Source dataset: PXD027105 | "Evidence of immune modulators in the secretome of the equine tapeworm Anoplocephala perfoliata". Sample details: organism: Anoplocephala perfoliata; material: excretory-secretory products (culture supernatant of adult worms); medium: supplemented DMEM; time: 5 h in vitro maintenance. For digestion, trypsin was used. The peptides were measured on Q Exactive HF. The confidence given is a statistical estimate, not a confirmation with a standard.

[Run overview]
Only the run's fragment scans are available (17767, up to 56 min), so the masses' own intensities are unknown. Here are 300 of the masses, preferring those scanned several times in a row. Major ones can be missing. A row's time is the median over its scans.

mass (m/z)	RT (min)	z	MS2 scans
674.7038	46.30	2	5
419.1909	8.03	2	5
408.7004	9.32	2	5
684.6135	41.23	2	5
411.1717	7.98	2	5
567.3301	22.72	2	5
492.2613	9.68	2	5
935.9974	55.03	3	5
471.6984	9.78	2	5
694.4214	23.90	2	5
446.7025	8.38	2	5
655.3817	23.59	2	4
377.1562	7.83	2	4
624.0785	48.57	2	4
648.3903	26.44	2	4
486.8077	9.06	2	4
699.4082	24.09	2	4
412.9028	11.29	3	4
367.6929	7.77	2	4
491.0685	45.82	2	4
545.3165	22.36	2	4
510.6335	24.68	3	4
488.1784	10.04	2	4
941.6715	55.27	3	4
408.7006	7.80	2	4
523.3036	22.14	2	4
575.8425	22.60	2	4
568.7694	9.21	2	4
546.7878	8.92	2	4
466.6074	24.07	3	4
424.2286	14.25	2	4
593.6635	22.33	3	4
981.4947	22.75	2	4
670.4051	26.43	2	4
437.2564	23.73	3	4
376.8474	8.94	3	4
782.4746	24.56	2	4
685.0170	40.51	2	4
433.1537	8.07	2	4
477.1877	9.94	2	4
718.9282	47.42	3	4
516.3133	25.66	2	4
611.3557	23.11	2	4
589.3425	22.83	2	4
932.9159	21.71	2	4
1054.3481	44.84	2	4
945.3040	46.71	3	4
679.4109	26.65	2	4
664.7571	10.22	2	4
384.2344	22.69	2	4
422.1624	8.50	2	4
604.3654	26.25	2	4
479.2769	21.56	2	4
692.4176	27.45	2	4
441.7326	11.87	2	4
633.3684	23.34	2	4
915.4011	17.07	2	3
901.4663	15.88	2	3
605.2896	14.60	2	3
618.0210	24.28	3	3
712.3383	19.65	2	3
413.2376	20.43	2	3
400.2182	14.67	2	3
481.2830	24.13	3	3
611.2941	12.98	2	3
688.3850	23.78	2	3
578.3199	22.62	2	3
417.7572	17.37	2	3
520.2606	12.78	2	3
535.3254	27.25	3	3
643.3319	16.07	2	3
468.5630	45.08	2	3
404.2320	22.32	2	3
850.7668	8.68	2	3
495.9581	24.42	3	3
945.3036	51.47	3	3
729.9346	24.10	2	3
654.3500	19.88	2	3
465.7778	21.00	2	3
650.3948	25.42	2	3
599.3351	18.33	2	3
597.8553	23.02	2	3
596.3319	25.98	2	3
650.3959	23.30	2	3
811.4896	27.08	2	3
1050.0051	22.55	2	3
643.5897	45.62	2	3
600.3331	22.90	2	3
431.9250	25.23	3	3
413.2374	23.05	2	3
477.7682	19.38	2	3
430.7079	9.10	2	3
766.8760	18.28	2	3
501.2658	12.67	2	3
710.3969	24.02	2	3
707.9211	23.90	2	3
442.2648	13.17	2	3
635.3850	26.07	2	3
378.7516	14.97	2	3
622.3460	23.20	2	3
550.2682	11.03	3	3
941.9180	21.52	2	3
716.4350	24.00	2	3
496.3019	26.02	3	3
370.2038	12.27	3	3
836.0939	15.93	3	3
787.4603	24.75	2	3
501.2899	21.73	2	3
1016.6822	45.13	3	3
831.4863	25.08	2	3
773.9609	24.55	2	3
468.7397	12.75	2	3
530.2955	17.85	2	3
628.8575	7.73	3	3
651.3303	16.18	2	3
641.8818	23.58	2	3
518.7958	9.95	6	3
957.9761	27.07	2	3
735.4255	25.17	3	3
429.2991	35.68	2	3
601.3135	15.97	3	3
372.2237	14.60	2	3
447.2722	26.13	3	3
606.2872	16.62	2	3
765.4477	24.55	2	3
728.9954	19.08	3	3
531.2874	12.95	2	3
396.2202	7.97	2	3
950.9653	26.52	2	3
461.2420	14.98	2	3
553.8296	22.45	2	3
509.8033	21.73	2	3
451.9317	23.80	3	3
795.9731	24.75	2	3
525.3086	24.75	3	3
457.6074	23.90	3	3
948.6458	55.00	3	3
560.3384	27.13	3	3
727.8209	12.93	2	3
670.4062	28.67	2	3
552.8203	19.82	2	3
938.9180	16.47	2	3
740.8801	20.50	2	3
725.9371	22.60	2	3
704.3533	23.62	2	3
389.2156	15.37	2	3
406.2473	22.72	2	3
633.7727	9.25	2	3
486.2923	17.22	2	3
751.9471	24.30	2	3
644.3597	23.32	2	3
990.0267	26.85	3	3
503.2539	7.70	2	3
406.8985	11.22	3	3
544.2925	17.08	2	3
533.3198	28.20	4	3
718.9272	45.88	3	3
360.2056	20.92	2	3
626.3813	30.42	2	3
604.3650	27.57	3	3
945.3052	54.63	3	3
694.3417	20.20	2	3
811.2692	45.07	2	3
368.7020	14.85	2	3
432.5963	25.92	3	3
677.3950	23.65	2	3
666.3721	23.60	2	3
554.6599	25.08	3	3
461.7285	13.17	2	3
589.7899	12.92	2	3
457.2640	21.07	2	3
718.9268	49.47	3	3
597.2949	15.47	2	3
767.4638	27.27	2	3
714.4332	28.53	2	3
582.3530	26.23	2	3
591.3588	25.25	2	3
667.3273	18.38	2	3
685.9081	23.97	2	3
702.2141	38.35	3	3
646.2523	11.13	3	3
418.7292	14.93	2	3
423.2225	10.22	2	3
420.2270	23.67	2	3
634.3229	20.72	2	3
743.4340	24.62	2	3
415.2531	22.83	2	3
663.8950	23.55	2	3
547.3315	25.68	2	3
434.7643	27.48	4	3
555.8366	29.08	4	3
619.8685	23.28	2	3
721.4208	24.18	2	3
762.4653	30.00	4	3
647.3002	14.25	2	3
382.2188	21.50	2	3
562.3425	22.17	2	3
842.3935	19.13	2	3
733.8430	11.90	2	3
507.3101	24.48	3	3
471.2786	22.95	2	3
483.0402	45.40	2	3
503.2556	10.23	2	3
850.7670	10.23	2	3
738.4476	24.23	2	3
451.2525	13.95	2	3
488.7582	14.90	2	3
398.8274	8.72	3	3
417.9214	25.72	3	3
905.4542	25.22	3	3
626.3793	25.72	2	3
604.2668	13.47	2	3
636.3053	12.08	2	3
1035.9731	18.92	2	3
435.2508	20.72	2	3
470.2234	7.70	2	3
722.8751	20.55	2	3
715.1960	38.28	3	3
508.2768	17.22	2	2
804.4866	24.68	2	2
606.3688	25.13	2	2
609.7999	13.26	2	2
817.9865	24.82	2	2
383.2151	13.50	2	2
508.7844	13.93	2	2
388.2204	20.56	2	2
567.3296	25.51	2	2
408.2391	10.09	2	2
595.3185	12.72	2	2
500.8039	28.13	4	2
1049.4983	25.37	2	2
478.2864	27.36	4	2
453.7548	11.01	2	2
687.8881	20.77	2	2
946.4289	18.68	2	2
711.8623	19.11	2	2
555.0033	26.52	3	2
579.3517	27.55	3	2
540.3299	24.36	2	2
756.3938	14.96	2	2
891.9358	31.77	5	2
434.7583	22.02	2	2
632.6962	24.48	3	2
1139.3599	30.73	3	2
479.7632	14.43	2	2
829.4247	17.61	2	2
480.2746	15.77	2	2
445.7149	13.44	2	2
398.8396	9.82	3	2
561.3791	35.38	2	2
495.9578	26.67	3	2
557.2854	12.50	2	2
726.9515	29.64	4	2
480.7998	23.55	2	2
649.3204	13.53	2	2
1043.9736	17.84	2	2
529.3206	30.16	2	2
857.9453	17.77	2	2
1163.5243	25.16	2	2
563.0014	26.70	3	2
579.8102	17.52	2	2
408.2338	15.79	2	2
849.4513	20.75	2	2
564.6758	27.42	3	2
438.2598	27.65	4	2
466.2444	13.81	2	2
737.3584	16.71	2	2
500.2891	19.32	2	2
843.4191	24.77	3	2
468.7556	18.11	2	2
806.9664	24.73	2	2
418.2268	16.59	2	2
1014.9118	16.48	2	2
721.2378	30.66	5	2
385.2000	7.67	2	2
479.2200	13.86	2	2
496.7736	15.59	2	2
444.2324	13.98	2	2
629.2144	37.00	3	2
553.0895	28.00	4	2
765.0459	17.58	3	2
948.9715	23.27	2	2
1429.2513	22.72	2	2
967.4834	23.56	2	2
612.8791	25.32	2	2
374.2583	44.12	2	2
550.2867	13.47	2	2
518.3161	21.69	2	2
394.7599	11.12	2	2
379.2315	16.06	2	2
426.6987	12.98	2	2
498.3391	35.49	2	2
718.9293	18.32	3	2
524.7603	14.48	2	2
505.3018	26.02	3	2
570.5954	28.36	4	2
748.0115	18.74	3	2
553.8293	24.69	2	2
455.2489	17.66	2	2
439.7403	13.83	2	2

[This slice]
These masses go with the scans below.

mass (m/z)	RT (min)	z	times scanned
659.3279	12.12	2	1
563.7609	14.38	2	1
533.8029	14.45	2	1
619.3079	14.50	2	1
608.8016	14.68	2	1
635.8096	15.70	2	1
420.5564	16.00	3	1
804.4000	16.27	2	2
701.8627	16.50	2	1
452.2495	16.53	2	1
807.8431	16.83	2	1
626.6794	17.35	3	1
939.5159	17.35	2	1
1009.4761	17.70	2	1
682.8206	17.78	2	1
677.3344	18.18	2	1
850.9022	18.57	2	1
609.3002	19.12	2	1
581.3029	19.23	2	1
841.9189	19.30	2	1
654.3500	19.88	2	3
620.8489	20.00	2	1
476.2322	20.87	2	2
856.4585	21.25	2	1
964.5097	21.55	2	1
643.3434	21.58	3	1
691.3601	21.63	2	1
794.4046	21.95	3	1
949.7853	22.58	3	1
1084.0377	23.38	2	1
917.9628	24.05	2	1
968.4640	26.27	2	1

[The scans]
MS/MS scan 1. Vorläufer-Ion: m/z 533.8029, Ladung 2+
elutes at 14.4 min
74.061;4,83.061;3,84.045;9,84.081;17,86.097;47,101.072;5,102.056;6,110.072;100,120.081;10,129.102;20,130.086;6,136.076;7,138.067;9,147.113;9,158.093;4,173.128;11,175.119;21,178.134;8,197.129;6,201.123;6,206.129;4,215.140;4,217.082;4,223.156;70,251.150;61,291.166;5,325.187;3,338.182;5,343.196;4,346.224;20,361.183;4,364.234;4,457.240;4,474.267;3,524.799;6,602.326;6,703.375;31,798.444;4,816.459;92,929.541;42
Annotated peaks: T immonium (74.061); E-H2O immonium (84.045); L/I immonium (86.097); Q immonium (101.072); E immonium (102.056); H immonium (110.072); y1-NH3 (158.093); y1 (175.119); LT-H2O internal (197.129); LT internal (215.140); a2 (223.156); b2 (251.150); LTQ-H2O internal (325.187); LTQ internal (343.196); b3-H2O (346.224); y3 (361.183); b3 (364.234); y4-NH3 (457.240); y4 (474.267); parent-H2O^2 (524.799); y5 (602.326); y6 (703.375); y7-H2O (798.444); y7 (816.459); y8 (929.541)
Shortlist:
1) HLLTQLGER [low, 50%]
2) HILTQLGER [low, 50%]
I/L variants: identical fragment masses.

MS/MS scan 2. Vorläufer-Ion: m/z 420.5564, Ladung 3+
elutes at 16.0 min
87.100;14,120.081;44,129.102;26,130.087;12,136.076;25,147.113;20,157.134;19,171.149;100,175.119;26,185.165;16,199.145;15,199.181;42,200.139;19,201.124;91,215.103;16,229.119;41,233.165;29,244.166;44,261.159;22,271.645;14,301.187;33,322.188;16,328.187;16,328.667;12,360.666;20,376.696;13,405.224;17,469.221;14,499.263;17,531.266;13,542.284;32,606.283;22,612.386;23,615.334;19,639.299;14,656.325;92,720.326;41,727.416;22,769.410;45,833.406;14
Annotated peaks: F immonium (120.081); a2 (171.149); y1 (175.119); b2 (199.145); y2 (322.188); VDL internal (328.187); y5-CH4SO^2 (328.667); y5^2 (360.666); y3-CH4SO (405.224); y3 (469.221); y8-CH4SO^2 (499.263); y8^2 (531.266); y4-CH4SO (542.284); y4 (606.283); y5-CH4SO (656.325); y5 (720.326); y6-CH4SO (769.410); y6 (833.406)
Shortlist:
1) VVDLINHM[+15.9949]FR [high, 99%]

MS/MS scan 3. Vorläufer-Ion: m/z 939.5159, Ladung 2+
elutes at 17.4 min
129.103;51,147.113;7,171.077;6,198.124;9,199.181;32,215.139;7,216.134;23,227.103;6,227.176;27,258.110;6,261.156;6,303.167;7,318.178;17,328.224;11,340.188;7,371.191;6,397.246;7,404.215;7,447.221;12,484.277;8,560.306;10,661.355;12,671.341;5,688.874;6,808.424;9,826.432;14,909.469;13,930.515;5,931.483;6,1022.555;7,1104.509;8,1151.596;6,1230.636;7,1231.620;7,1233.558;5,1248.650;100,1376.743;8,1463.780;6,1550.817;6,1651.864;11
Annotated peaks: y1-H2O (129.103); y1 (147.113); SK-H2O internal (198.124); a2 (199.181); IT internal (215.139); SK internal (216.134); PE internal (227.103); b2 (227.176); y2 (261.156); SSK internal (303.167); y3 (318.178); b3 (328.224); PEI internal (340.188); b4-H2O (397.246); TSSK internal (404.215); y4 (447.221); b5-H2O (484.277); y5 (560.306); y6 (661.355); y12^2 (688.874); y7 (808.424); y15^2 (826.432); y8 (909.469); parent-H2O^2 (930.515); y9 (1022.555); y10 (1151.596); y11-H2O (1230.636); y11-NH3 (1231.620); y11 (1248.650); y12 (1376.743); y13 (1463.780); y14 (1550.817); y15 (1651.864)
Shortlist:
1) LITSSKPEITFTLEGNK [high, 99%]

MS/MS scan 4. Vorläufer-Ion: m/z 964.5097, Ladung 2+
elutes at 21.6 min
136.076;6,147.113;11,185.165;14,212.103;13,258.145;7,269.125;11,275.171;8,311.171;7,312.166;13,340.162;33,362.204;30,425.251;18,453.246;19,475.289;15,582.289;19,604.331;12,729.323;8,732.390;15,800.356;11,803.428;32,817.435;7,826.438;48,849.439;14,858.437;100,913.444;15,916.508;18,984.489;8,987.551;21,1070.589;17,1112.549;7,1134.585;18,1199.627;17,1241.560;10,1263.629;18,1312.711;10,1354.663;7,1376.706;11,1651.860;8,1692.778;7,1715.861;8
Annotated peaks: y1 (147.113); a2 (185.165); PGG internal (212.103); y2-NH3 (258.145); PGGG internal (269.125); y2 (275.171); VPGG internal (311.171); PGGGA internal (340.162); y3 (362.204); PGGGAL internal (453.246); y4 (475.289); y5 (604.331); y6 (732.390); y7 (803.428); y17-CH4SO^2 (826.438); y17-H2O^2 (849.439); y17^2 (858.437); y8 (916.508); y9 (987.551); y10-CH4SO (1070.589); y10 (1134.585); y11-CH4SO (1199.627); y11 (1263.629); y12-CH4SO (1312.711); y12 (1376.706); y17-CH4SO (1651.860); y17 (1715.861)
Shortlist:
1) LVPGGGALEM[+15.9949]ALAQELSQK [high, 99%]

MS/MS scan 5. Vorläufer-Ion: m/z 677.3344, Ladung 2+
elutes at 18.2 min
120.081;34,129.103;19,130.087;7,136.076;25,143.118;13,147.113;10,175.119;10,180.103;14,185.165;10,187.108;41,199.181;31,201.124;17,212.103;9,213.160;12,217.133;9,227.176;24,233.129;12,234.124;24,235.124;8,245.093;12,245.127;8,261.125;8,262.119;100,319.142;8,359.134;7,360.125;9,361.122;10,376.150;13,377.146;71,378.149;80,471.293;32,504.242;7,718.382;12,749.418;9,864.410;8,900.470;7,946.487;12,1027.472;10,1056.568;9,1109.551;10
Annotated peaks: F immonium (120.081); y1-H2O (129.103); y1-NH3 (130.087); Y immonium (136.076); y1 (147.113); a2 (217.133); b2 (245.127); y4 (504.242); y6 (718.382); y8 (946.487); y9 (1109.551)
Shortlist:
1) FPYDITIDQNK [high, 99%]

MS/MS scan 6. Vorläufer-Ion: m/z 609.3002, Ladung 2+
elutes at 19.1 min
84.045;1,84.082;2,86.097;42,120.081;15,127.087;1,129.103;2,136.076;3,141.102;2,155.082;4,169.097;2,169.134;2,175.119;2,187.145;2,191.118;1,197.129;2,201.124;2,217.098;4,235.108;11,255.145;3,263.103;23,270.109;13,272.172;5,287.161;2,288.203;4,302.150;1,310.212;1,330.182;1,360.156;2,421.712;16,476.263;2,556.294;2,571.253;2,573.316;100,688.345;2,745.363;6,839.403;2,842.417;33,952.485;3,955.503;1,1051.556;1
Annotated peaks: L/I immonium (86.097); F immonium (120.081); PG-CO internal (127.087); PG internal (155.082); y1 (175.119); a2 (235.108); y2-NH3 (255.145); b2 (263.103); PGD internal (270.109); y2 (272.172); y5^2 (287.161); PGF internal (302.150); y8^2 (421.712); y4 (476.263); y5-NH3 (556.294); PGDPGF internal (571.253); y5 (573.316); y6 (688.345); y7 (745.363); y8 (842.417); y9 (955.503)
Shortlist:
1) FDLPGDPGFPR [high, 99%]

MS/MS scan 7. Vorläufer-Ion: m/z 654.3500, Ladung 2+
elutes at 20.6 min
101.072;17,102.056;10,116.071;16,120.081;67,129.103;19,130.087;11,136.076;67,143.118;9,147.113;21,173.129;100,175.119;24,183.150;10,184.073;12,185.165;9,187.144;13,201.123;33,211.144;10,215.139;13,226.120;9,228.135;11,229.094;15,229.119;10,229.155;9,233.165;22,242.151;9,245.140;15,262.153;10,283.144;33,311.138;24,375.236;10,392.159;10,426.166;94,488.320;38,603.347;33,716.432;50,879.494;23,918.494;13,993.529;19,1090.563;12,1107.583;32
Annotated peaks: Y immonium (136.076); a2 (173.129); y1 (175.119); b2 (201.123); IN internal (228.135); NN internal (229.094); LD internal (229.119); y2 (262.153); y3 (375.236); NNY internal (392.159); y4 (488.320); y5 (603.347); y6 (716.432); y7 (879.494); y8 (993.529); y9-NH3 (1090.563); y9 (1107.583)
Shortlist:
1) SINNYLDLLSR [high, 99%]

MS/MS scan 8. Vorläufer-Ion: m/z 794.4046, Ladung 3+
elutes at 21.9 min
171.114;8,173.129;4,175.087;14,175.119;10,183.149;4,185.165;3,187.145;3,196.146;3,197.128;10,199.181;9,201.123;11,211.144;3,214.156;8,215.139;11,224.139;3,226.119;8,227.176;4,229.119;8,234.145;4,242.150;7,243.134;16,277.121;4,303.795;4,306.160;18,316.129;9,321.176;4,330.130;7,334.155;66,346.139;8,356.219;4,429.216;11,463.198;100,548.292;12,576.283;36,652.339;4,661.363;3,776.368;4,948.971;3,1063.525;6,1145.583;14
Annotated peaks: a2 (214.156); b2-H2O (224.139); y2 (234.145); b2 (242.150); y3 (321.176); y13-NH3^2 (776.368); y17^2 (948.971)
Shortlist:
1) QLLEAVASVYDKYEFGFVSSK with an M+1 precursor [medium, 65%]
2) Q[+0.9840]LLEAVASVYDKYEFGFVSSK [very low, 5%]
Deamidation and a 13C precursor both add about 1 Da.

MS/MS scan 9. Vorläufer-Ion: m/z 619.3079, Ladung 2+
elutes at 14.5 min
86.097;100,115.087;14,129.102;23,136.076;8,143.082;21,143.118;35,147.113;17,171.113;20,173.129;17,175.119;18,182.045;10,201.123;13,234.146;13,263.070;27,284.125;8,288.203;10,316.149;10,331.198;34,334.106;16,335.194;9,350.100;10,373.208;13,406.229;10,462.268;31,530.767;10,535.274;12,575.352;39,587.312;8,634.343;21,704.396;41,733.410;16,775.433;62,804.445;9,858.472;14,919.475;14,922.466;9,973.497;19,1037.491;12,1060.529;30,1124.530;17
Annotated peaks: L/I immonium (86.097); a2 (173.129); y1 (175.119); b2 (201.123); DM[+15.9949] internal (263.070); b3 (316.149); DM[+15.9949]A internal (334.106); SDM[+15.9949] internal (350.100); y4 (462.268); y5 (575.352); parent-CH4SO^2 (587.312); y6 (704.396); y7 (775.433); y8-CH4SO (858.472); y8 (922.466); y9-CH4SO (973.497); y9 (1037.491); y10-CH4SO (1060.529); y10 (1124.530)
Shortlist:
1) ISDM[+15.9949]AEISTVR [high, 99%]

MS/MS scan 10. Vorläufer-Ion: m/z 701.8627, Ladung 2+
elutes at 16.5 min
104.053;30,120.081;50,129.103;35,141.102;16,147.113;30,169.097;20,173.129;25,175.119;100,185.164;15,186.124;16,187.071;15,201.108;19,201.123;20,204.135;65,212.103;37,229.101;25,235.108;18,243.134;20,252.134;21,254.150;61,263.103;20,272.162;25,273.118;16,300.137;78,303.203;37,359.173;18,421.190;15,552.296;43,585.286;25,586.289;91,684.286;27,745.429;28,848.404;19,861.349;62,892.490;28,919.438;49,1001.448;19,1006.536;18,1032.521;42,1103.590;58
Annotated peaks: M immonium (104.053); F immonium (120.081); y1-H2O (129.103); y1 (147.113); y2-H2O (186.124); a2 (201.108); y2 (204.135); b2 (229.101); SGQ internal (273.118); b3 (300.137); y3 (303.203); PNF internal (359.173); y11^2 (552.296); y8 (745.429); y9 (892.490); b10 (1001.448); y10 (1006.536); y11 (1103.590)
Shortlist:
1) MPAPNFSGQAVVGK [high, 99%]

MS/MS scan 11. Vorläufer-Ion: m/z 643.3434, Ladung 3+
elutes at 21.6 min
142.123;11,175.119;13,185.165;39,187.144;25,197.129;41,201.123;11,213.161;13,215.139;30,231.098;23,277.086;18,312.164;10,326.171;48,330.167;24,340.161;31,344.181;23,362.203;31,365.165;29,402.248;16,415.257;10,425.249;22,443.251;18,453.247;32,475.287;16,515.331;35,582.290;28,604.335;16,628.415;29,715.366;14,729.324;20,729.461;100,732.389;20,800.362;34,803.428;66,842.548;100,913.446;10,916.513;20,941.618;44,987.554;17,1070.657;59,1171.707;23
Same neutral mass as scan 4, at another charge and at about the same time. The peaks in common include scan 4's y3, y4, y5, y6, y7, y8 and y9.
Annotated peaks: a2 (185.165); b2 (213.161); ELS internal (330.167); PGGGA internal (340.161); y3 (362.203); PGGGAL internal (453.247); y4 (475.287); y5 (604.335); y6-NH3 (715.366); y6 (732.389); y7 (803.428); y8 (916.513); y9 (987.554)
Shortlist:
1) LVPGGGALEM[+15.9949]ALAQELSQK [fairly high, 85%]
2) LVP[+15.9949]GGGALEMALAQELSQK [very low, 5%]
The doubt is over which residue is modified.

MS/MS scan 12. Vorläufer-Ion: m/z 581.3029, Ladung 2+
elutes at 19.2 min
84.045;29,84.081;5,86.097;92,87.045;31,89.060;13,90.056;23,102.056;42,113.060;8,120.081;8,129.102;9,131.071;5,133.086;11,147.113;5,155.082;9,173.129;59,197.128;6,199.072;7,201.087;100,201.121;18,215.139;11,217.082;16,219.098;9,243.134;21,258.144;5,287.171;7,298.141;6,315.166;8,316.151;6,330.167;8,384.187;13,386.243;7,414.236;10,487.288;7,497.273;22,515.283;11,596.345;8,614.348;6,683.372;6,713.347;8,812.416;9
Annotated peaks: E-H2O immonium (84.045); L/I immonium (86.097); y1 (90.056); E immonium (102.056); a2 (173.129); SE-H2O internal (199.072); y2-H2O (201.087); b2 (201.121); EI-CO internal (215.139); SE internal (217.082); y2 (219.098); EI internal (243.134); b3 (258.144); VSE-H2O internal (298.141); GSGI internal (315.166); VSE internal (316.151); SEI internal (330.167); b5-H2O (384.187); a6 (487.288); b6-H2O (497.273); b6 (515.283); b7-H2O (596.345); b7 (614.348); b8-H2O (683.372); b9-H2O (812.416)
Shortlist:
1) TVGSGIVSEIEA [high, 99%]

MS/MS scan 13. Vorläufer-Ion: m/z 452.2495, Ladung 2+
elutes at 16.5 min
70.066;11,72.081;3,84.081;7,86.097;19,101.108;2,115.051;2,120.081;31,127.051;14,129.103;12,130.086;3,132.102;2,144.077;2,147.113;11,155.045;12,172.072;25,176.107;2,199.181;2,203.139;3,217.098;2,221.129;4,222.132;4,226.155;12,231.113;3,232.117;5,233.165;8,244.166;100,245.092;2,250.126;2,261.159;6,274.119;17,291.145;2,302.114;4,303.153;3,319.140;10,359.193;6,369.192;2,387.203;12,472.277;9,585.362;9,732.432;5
Annotated peaks: P immonium (70.066); K-NH3 immonium (84.081); L/I immonium (86.097); K immonium (101.108); F immonium (120.081); y1-H2O (129.103); y1-NH3 (130.086); a2 (144.077); y1 (147.113); b2-NH3 (155.045); b2 (172.072); y2-H2O (226.155); FL-CO internal (233.165); y2 (244.166); FL internal (261.159); a3 (291.145); b3-NH3 (302.114); b3 (319.140); y3 (359.193); y4 (472.277); y5 (585.362); y6 (732.432)
Shortlist:
1) GNFLIDPK [high, 99%]

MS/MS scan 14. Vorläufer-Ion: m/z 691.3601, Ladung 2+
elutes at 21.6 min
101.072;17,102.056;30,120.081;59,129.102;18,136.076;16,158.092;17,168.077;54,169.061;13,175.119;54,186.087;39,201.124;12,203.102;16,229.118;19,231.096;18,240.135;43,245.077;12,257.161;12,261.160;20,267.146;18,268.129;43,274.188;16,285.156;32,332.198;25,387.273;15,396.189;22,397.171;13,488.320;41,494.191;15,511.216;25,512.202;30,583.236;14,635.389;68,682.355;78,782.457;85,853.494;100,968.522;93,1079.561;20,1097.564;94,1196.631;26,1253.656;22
Annotated peaks: a1 (101.072); E immonium (102.056); F immonium (120.081); a2 (158.092); b2-H2O (168.077); b2-NH3 (169.061); y1 (175.119); b2 (186.087); VE-CO internal (201.124); VE internal (229.118); ED internal (245.077); a3 (257.161); b3-H2O (267.146); b3-NH3 (268.129); y2 (274.188); b3 (285.156); y3 (387.273); b4-H2O (396.189); b4-NH3 (397.171); y4 (488.320); b5-H2O (511.216); b5-NH3 (512.202); b6-NH3 (583.236); y5 (635.389); parent-H2O^2 (682.355); y6 (782.457); y7 (853.494); y8 (968.522); y9-H2O (1079.561); y9 (1097.564); y10 (1196.631); y11 (1253.656)
Shortlist:
1) QGVEDAFFTLVR [high, 99%]

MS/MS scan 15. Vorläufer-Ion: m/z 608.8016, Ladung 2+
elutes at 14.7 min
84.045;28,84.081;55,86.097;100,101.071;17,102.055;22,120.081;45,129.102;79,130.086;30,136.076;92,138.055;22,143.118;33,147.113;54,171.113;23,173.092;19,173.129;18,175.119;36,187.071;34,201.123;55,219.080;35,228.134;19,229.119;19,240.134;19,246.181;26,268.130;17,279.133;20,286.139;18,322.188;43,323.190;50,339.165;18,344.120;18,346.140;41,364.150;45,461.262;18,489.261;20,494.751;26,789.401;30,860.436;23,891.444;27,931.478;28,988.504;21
Annotated peaks: E-H2O immonium (84.045); K-NH3 immonium (84.081); L/I immonium (86.097); a1 (102.055); y1-H2O (129.102); y1-NH3 (130.086); y1 (147.113); b2 (187.071); GVA internal (228.134); b3-H2O (268.130); b3 (286.139); b4-H2O (339.165); y7 (789.401); y8 (860.436); y9 (931.478)
Shortlist:
1) EGVAAAEAEEIK [fairly high, 90%]

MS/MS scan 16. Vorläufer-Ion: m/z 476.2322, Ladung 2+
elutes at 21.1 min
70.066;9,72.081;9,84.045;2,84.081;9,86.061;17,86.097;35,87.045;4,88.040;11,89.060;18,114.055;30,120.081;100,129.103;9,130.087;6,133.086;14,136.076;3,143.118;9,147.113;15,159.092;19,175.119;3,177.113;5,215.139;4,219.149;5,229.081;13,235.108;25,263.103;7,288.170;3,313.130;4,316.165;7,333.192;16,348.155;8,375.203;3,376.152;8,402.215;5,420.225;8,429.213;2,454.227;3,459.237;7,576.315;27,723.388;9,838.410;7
Annotated peaks: V immonium (72.081); K-NH3 immonium (84.081); a1 (86.061); D immonium (88.040); b1 (114.055); F immonium (120.081); y1-H2O (129.103); y1-NH3 (130.087); y1 (147.113); W immonium (159.092); b2 (229.081); DF-CO internal (235.108); DF internal (263.103); y2-NH3 (316.165); y2 (333.192); a3 (348.155); b3 (376.152); y3-H2O (402.215); y3 (420.225); y4-H2O (459.237); y5 (576.315); y6 (723.388); y7 (838.410)
Shortlist:
1) [+42.0106]-ADFVGSWK [fairly high, 90%]

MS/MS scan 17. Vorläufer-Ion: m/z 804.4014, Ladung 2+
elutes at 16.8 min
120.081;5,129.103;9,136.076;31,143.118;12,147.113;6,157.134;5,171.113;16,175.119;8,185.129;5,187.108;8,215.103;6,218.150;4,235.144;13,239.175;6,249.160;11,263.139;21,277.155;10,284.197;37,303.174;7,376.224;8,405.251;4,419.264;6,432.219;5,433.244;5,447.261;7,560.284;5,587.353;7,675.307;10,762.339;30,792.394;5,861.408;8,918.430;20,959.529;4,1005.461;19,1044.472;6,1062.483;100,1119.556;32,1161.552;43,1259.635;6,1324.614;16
Annotated peaks: Y immonium (136.076); a2 (143.118); b2 (171.113); y1 (175.119); VS internal (187.108); YV-CO internal (235.144); LY-CO internal (249.160); YV internal (263.139); LY internal (277.155); b3 (284.197); y3 (303.174); LYV internal (376.224); a4 (419.264); y4 (432.219); LYVG internal (433.244); b4 (447.261); y7 (675.307); y8 (762.339); y9 (861.408); y10 (918.430); y11 (1005.461); y12-H2O (1044.472); y12 (1062.483); y13 (1161.552); y14 (1324.614)
Shortlist:
1) GILYVGSGVSGGEEGAR [low, 50%]
2) GLLYVGSGVSGGEEGAR [low, 50%]
I/L variants: identical fragment masses.

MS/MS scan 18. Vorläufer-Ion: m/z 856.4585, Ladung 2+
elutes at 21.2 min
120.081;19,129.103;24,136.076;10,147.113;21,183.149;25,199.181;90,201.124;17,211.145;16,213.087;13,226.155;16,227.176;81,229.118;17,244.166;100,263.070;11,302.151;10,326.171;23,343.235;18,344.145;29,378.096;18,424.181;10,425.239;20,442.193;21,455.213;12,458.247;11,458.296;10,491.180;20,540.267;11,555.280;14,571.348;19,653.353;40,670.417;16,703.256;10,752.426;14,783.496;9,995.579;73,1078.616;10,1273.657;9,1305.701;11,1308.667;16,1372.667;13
Annotated peaks: y1-H2O (129.103); y1 (147.113); a2 (201.124); b2 (229.118); b3 (326.171); y3-H2O (343.235); y4 (458.296); y11 (1273.657)
Shortlist:
1) DLPLEDVEIETPITK [fairly high, 90%]

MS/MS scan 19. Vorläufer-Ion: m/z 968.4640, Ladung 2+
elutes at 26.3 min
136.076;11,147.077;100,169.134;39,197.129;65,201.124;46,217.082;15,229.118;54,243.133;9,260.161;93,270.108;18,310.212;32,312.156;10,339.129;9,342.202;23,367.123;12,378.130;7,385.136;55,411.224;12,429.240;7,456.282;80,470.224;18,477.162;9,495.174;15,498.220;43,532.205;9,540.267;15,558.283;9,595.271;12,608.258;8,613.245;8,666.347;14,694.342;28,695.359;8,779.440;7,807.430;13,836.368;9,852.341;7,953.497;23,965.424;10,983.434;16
Annotated peaks: Y immonium (136.076); y1 (147.077); PV-CO internal (169.134); PV internal (197.129); a2 (201.124); SE internal (217.082); b2 (229.118); y2-NH3 (243.133); y2 (260.161); PGD internal (270.108); LPV internal (310.212); b3 (342.202); PGDD internal (385.136); b4-H2O (411.224); b4 (429.240); y4 (456.282); SEYD internal (495.174); PGDDL internal (498.220); b5-H2O (540.267); b5 (558.283); PGDDLP internal (595.271); b7 (836.368); y9 (953.497); b8-H2O (965.424); b8 (983.434)
Shortlist:
1) DLLSEYDFPGDDLPVIQ [high, 99%]

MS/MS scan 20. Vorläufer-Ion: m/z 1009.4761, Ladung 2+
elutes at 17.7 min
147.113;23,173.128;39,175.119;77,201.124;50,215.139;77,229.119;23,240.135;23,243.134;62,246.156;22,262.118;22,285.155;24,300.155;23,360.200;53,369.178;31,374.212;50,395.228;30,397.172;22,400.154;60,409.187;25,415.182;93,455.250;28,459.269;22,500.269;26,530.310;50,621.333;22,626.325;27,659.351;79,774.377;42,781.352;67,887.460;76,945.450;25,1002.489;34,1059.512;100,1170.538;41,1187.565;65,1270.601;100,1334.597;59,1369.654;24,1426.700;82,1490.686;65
Annotated peaks: y1 (175.119); DL-CO internal (201.124); a2 (215.139); DL internal (229.119); b2 (243.134); y2 (246.156); AVN internal (285.155); b3 (300.155); y3 (360.200); b4-H2O (397.172); b4 (415.182); y4 (459.269); y5 (530.310); y6 (659.351); y7 (774.377); y8 (887.460); y9 (1002.489); y10 (1059.512); y11-NH3 (1170.538); y11 (1187.565); y12-CH4SO (1270.601); y12 (1334.597); y14-CH4SO (1426.700); y14 (1490.686)
Shortlist:
1) LEGDLGVM[+15.9949]QGDLDEAVNAR [high, 99%]

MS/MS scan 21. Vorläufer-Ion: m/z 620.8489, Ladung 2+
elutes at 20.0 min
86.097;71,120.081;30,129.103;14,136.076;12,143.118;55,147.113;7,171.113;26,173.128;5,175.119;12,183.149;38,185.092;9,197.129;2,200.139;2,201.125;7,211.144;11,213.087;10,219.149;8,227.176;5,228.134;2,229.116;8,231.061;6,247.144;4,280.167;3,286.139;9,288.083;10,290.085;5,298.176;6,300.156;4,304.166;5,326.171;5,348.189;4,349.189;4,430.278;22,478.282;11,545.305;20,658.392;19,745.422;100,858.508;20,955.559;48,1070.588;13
Annotated peaks: L/I immonium (86.097); a2 (143.118); b2 (171.113); IS-CO internal (173.128); y1 (175.119); PI-CO internal (183.149); DP-CO internal (185.092); IS internal (201.125); PI internal (211.144); DP internal (213.087); PIS-H2O internal (280.167); b3 (286.139); PIS internal (298.176); LDA internal (300.156); IDP internal (326.171); y4 (430.278); y9^2 (478.282); y5 (545.305); y6 (658.392); y7 (745.422); y8 (858.508); y9 (955.559); y10 (1070.588)
Shortlist:
1) GIDPISLDALAR [high, 99%]

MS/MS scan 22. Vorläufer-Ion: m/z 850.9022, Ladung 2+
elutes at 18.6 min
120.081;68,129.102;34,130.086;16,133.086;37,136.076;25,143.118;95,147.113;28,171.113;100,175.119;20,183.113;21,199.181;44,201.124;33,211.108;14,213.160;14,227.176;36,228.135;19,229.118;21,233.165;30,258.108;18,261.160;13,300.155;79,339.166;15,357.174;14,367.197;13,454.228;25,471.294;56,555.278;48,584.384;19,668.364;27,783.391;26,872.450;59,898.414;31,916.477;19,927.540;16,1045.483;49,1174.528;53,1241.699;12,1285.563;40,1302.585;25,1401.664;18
Annotated peaks: F immonium (120.081); y1-H2O (129.102); y1-NH3 (130.086); Y immonium (136.076); a2 (143.118); y1 (147.113); b2 (171.113); VE-CO internal (201.124); VE-H2O internal (211.108); VQ internal (228.135); VE internal (229.118); QE internal (258.108); b3 (300.155); EVQ-H2O internal (339.166); EVQ internal (357.174); y3 (367.197); y4 (454.228); y5 (555.278); y6 (668.364); y7 (783.391); y8 (898.414); y9 (1045.483); y10 (1174.528); y11-NH3 (1285.563); y11 (1302.585); y12 (1401.664)
Shortlist:
1) AVEVQEFDDITSGYK [high, 99%]

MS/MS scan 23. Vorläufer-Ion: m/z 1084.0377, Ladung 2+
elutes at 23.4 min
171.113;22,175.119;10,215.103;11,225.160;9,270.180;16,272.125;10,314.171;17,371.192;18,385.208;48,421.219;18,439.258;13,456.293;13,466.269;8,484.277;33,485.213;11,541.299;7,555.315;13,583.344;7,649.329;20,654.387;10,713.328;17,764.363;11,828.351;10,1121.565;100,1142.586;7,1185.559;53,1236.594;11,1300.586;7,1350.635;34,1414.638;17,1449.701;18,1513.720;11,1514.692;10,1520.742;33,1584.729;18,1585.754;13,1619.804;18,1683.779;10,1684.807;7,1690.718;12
Annotated peaks: b2 (171.113); y1 (175.119); VD internal (215.103); b3 (270.180); VDV internal (314.171); b4 (385.208); y3-CH4SO (421.219); b5-H2O (466.269); b5 (484.277); y3 (485.213); b6 (583.344); y5-CH4SO (649.329); b7 (654.387); y5 (713.328); y6 (828.351); y9-CH4SO (1121.565); y9 (1185.559); y10-CH4SO (1236.594); y10 (1300.586); y11-CH4SO (1350.635); y11 (1414.638); y12-CH4SO (1449.701); y12 (1513.720); y13-CH4SO (1520.742); y13 (1584.729); y14-CH4SO (1619.804); y14 (1683.779)
Shortlist:
1) GIVDVVAVNDPFIDLDYM[+15.9949]R [high, 99%]

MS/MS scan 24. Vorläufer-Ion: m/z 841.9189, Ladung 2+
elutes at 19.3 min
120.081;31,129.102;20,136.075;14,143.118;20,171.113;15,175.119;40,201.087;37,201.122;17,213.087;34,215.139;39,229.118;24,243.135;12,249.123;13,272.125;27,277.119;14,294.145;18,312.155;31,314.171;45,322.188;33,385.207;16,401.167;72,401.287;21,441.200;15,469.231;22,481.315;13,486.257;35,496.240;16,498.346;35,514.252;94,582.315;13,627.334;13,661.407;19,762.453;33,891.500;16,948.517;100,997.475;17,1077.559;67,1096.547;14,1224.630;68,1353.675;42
Annotated peaks: F immonium (120.081); Y immonium (136.075); y1 (175.119); TV internal (201.122); b2-H2O (213.087); VE internal (229.118); EF-CO internal (249.123); EF internal (277.119); b3-H2O (312.155); y3 (401.287); b4-H2O (441.200); y4-NH3 (481.315); y4 (498.346); y5 (661.407); y6 (762.453); y7 (891.500); y8 (948.517); y9 (1077.559); y10 (1224.630); y11 (1353.675)
Shortlist:
1) ETVEFEGETYPLIR [high, 99%]

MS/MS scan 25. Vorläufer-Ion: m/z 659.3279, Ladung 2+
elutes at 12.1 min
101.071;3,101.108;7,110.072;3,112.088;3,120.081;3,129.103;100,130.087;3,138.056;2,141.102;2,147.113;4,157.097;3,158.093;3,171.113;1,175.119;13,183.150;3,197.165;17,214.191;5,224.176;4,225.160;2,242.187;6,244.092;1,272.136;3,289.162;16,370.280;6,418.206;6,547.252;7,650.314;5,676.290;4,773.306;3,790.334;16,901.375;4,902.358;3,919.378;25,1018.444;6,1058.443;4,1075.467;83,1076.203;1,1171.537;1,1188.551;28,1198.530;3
Annotated peaks: a1 (101.108); R-NH3 immonium (112.088); GV-CO internal (129.103); GV internal (157.097); y1-NH3 (158.093); IG internal (171.113); y1 (175.119); a2 (214.191); b2-H2O (224.176); b2-NH3 (225.160); b2 (242.187); EN internal (244.092); y2-NH3 (272.136); y2 (289.162); y3 (418.206); y4 (547.252); parent-NH3^2 (650.314); y5 (676.290); y6-NH3 (773.306); y6 (790.334); y7-H2O (901.375); y7-NH3 (902.358); y7 (919.378); y8 (1018.444); y9-NH3 (1058.443); y9 (1075.467); y10 (1188.551)
Shortlist:
1) KIGVENEEENR with an M+1 precursor [high, 99%]

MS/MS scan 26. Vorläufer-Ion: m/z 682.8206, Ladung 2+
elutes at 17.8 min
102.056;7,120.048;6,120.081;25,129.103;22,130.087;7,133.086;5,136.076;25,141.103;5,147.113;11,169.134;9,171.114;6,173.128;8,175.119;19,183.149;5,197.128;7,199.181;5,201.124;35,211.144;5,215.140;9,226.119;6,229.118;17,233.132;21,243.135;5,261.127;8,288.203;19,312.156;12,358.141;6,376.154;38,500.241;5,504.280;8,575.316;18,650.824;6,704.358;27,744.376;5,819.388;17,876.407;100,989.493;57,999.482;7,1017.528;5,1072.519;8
Annotated peaks: E immonium (102.056); IG internal (171.114); y1 (175.119); a2 (201.124); EL-CO internal (215.140); b2 (229.118); LM[+15.9949]-CO internal (233.132); EL internal (243.135); LM[+15.9949] internal (261.127); y2 (288.203); b3-CH4SO (312.156); b3-H2O (358.141); b3 (376.154); y4 (504.280); y5 (575.316); parent-CH4SO^2 (650.824); y6 (704.358); y7 (819.388); y8 (876.407); y9 (989.493)
Shortlist:
1) DLM[+15.9949]IGN[+0.9840]EASELR [high, 99%]

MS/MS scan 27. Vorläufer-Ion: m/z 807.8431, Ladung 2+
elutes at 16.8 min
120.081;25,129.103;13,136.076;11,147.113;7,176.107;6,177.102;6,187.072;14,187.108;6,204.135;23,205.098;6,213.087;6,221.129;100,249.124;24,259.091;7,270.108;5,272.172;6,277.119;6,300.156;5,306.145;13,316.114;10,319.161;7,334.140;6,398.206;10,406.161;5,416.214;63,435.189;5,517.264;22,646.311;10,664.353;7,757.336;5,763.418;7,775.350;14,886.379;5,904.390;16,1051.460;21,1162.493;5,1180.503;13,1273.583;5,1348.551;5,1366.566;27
Annotated peaks: F immonium (120.081); y1-H2O (129.103); y1 (147.113); FG-CO internal (177.102); GE internal (187.072); y2-NH3 (187.108); y2 (204.135); FG internal (205.098); PD internal (213.087); a2 (221.129); b2 (249.124); EE internal (259.091); PDG internal (270.108); EF internal (277.119); b3 (306.145); GEE internal (316.114); y3 (319.161); FGE internal (334.140); y4-H2O (398.206); EEF internal (406.161); y4 (416.214); b4 (435.189); y5 (517.264); y6 (646.311); y7-H2O (757.336); y7 (775.350); y8-H2O (886.379); y8 (904.390); y9 (1051.460); y10-H2O (1162.493); y10 (1180.503); y12-H2O (1348.551); y12 (1366.566)
Shortlist:
1) TFGEEFEEETPDGK [high, 99%]

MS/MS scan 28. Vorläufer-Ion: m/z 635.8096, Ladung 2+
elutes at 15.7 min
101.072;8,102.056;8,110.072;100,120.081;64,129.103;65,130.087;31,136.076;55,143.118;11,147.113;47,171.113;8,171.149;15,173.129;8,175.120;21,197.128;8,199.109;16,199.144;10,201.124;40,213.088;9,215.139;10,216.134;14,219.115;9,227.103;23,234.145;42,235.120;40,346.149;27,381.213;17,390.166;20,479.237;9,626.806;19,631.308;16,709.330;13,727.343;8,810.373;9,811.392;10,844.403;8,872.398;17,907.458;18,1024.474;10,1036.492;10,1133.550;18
Annotated peaks: E immonium (102.056); H immonium (110.072); F immonium (120.081); y1-H2O (129.103); y1-NH3 (130.087); Y immonium (136.076); y1 (147.113); IS-CO internal (173.129); PE-CO internal (199.109); IS internal (201.124); y2-H2O (216.134); PE internal (227.103); y2 (234.145); b2 (235.120); b3-H2O (346.149); y3 (381.213); PEY internal (390.166); parent-H2O^2 (626.806); y5 (631.308); b6-H2O (709.330); b6 (727.343); b7-H2O (872.398); y7 (907.458); y8 (1036.492); y9 (1133.550)
Shortlist:
1) HPEYISYFSK [high, 99%]

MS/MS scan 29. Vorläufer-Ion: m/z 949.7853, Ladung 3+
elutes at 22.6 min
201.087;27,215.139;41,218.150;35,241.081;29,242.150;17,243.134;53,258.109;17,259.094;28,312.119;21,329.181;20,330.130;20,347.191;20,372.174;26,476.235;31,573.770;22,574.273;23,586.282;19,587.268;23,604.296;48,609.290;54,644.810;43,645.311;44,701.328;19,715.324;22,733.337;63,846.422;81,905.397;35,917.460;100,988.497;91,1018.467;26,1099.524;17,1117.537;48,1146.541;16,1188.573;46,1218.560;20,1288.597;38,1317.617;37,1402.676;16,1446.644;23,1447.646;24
Annotated peaks: EA internal (201.087); a2 (215.139); y2 (218.150); EE-H2O internal (241.081); LQ internal (242.150); b2 (243.134); EQ internal (258.109); EE internal (259.094); EEA-H2O internal (312.119); y3-H2O (329.181); EEA internal (330.130); y3 (347.191); EEL internal (372.174); y4 (476.235); b9^2 (573.770); b9^2 13C (574.273); y5-H2O (586.282); y5-NH3 (587.268); y5 (604.296); b10^2 (609.290); b11^2 (644.810); b11^2 13C (645.311); y6-H2O (715.324); y6 (733.337); y7 (846.422); b7 (905.397); y8 (917.460); y9 (988.497); b8 (1018.467); y10-H2O (1099.524); y10 (1117.537); b9 (1146.541); y11 (1188.573); b11 (1288.597); y12 (1317.617); y13 (1446.644); y13 13C (1447.646)
Shortlist:
1) LEM[+15.9949]EKEELQAALEEAEAALEQEEAK [high, 99%]

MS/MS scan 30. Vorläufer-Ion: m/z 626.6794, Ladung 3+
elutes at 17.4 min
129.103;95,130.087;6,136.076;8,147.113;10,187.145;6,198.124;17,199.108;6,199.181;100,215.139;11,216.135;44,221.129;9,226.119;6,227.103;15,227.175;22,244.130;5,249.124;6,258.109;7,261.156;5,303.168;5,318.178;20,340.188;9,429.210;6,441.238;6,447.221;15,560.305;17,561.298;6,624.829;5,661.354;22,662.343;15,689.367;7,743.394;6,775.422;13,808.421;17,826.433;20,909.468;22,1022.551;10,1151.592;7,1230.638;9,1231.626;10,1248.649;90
Same neutral mass as scan 3, at another charge and at about the same time. Recurring here: that scan's y5, y6, y7, y8, y9, y10, y11 and y15^2.
Annotated peaks: y1-H2O (129.103); y1-NH3 (130.087); y1 (147.113); IT-CO internal (187.145); SK-H2O internal (198.124); PE-CO internal (199.108); a2 (199.181); IT internal (215.139); SK internal (216.135); TF-CO internal (221.129); PE internal (227.103); b2 (227.175); y2-NH3 (244.130); TF internal (249.124); y2 (261.156); SSK internal (303.168); y3 (318.178); PEI internal (340.188); y4-H2O (429.210); PEIT internal (441.238); y4 (447.221); y5 (560.305); y11^2 (624.829); y6 (661.354); y7 (808.421); y15^2 (826.433); y8 (909.468); y9 (1022.551); y10 (1151.592); y11-H2O (1230.638); y11-NH3 (1231.626); y11 (1248.649)
Shortlist:
1) LITSSKPEITFTLEGNK [high, 99%]

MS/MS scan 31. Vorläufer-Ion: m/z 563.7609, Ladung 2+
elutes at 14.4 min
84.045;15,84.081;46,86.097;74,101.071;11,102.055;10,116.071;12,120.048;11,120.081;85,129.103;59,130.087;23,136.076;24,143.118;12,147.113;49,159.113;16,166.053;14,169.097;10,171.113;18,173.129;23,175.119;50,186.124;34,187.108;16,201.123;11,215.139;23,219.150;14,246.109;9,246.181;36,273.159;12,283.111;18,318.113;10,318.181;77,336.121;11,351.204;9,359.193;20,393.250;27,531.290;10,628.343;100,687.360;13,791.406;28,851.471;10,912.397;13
Annotated peaks: L/I immonium (86.097); Y immonium (136.076); y1 (175.119); b3-H2O (318.113); b3 (336.121); y5 (531.290); y6 (628.343); y7 (791.406)
Shortlist:
1) STM[+15.9949]YPGIADR [medium, 70%]

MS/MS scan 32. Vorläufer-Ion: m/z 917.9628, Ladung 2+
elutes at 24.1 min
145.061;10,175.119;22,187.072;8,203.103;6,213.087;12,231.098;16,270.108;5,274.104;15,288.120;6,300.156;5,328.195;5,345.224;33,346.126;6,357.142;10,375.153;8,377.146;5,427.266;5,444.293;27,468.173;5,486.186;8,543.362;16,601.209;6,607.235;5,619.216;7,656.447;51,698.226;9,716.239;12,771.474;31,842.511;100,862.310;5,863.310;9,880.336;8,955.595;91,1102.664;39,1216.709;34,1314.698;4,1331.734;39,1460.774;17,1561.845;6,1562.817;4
Annotated peaks: b2 (145.061); y1 (175.119); GE internal (187.072); ET-CO internal (203.103); ET-H2O internal (213.087); ET internal (231.098); GET-H2O internal (270.108); b3 (274.104); GET internal (288.120); IAD internal (300.156); y3-NH3 (328.195); y3 (345.224); TED internal (346.126); b4-H2O (357.142); b4 (375.153); DNF internal (377.146); y4-NH3 (427.266); y4 (444.293); b5-H2O (486.186); y5 (543.362); b6-H2O (601.209); b6 (619.216); y6 (656.447); b7-NH3 (716.239); y7 (771.474); y8 (842.511); b8-NH3 (863.310); b8 (880.336); y9 (955.595); y10 (1102.664); y11 (1216.709); y12-NH3 (1314.698); y12 (1331.734); y13 (1460.774)
Shortlist:
1) SGETEDNFIADLVVGLR [high, 99%]

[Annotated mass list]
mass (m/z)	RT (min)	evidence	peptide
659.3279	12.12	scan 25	KIGVENEEENR with an M+1 precursor
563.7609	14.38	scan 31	STM[+15.9949]YPGIADR (uncertain)
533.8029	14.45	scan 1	HLLTQLGER (I or L uncertain)
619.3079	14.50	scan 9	ISDM[+15.9949]AEISTVR
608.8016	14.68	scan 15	EGVAAAEAEEIK
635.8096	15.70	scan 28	HPEYISYFSK
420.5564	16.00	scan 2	VVDLINHM[+15.9949]FR
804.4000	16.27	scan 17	GILYVGSGVSGGEEGAR (I or L uncertain)
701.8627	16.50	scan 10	MPAPNFSGQAVVGK
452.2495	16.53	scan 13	GNFLIDPK
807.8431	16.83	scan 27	TFGEEFEEETPDGK
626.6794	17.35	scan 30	LITSSKPEITFTLEGNK
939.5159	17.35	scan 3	LITSSKPEITFTLEGNK
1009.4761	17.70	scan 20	LEGDLGVM[+15.9949]QGDLDEAVNAR
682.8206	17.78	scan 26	DLM[+15.9949]IGN[+0.9840]EASELR
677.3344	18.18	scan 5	FPYDITIDQNK
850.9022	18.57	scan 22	AVEVQEFDDITSGYK
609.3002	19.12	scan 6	FDLPGDPGFPR
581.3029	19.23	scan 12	TVGSGIVSEIEA
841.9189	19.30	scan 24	ETVEFEGETYPLIR
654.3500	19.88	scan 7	SINNYLDLLSR
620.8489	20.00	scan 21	GIDPISLDALAR
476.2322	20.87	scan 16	[+42.0106]-ADFVGSWK
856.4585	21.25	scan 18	DLPLEDVEIETPITK
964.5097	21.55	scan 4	LVPGGGALEM[+15.9949]ALAQELSQK
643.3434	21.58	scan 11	LVPGGGALEM[+15.9949]ALAQELSQK (site uncertain)
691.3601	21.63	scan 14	QGVEDAFFTLVR
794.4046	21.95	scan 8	QLLEAVASVYDKYEFGFVSSK with an M+1 precursor (uncertain)
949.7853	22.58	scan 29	LEM[+15.9949]EKEELQAALEEAEAALEQEEAK
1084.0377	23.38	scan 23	GIVDVVAVNDPFIDLDYM[+15.9949]R
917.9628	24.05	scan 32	SGETEDNFIADLVVGLR
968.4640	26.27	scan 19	DLLSEYDFPGDDLPVIQ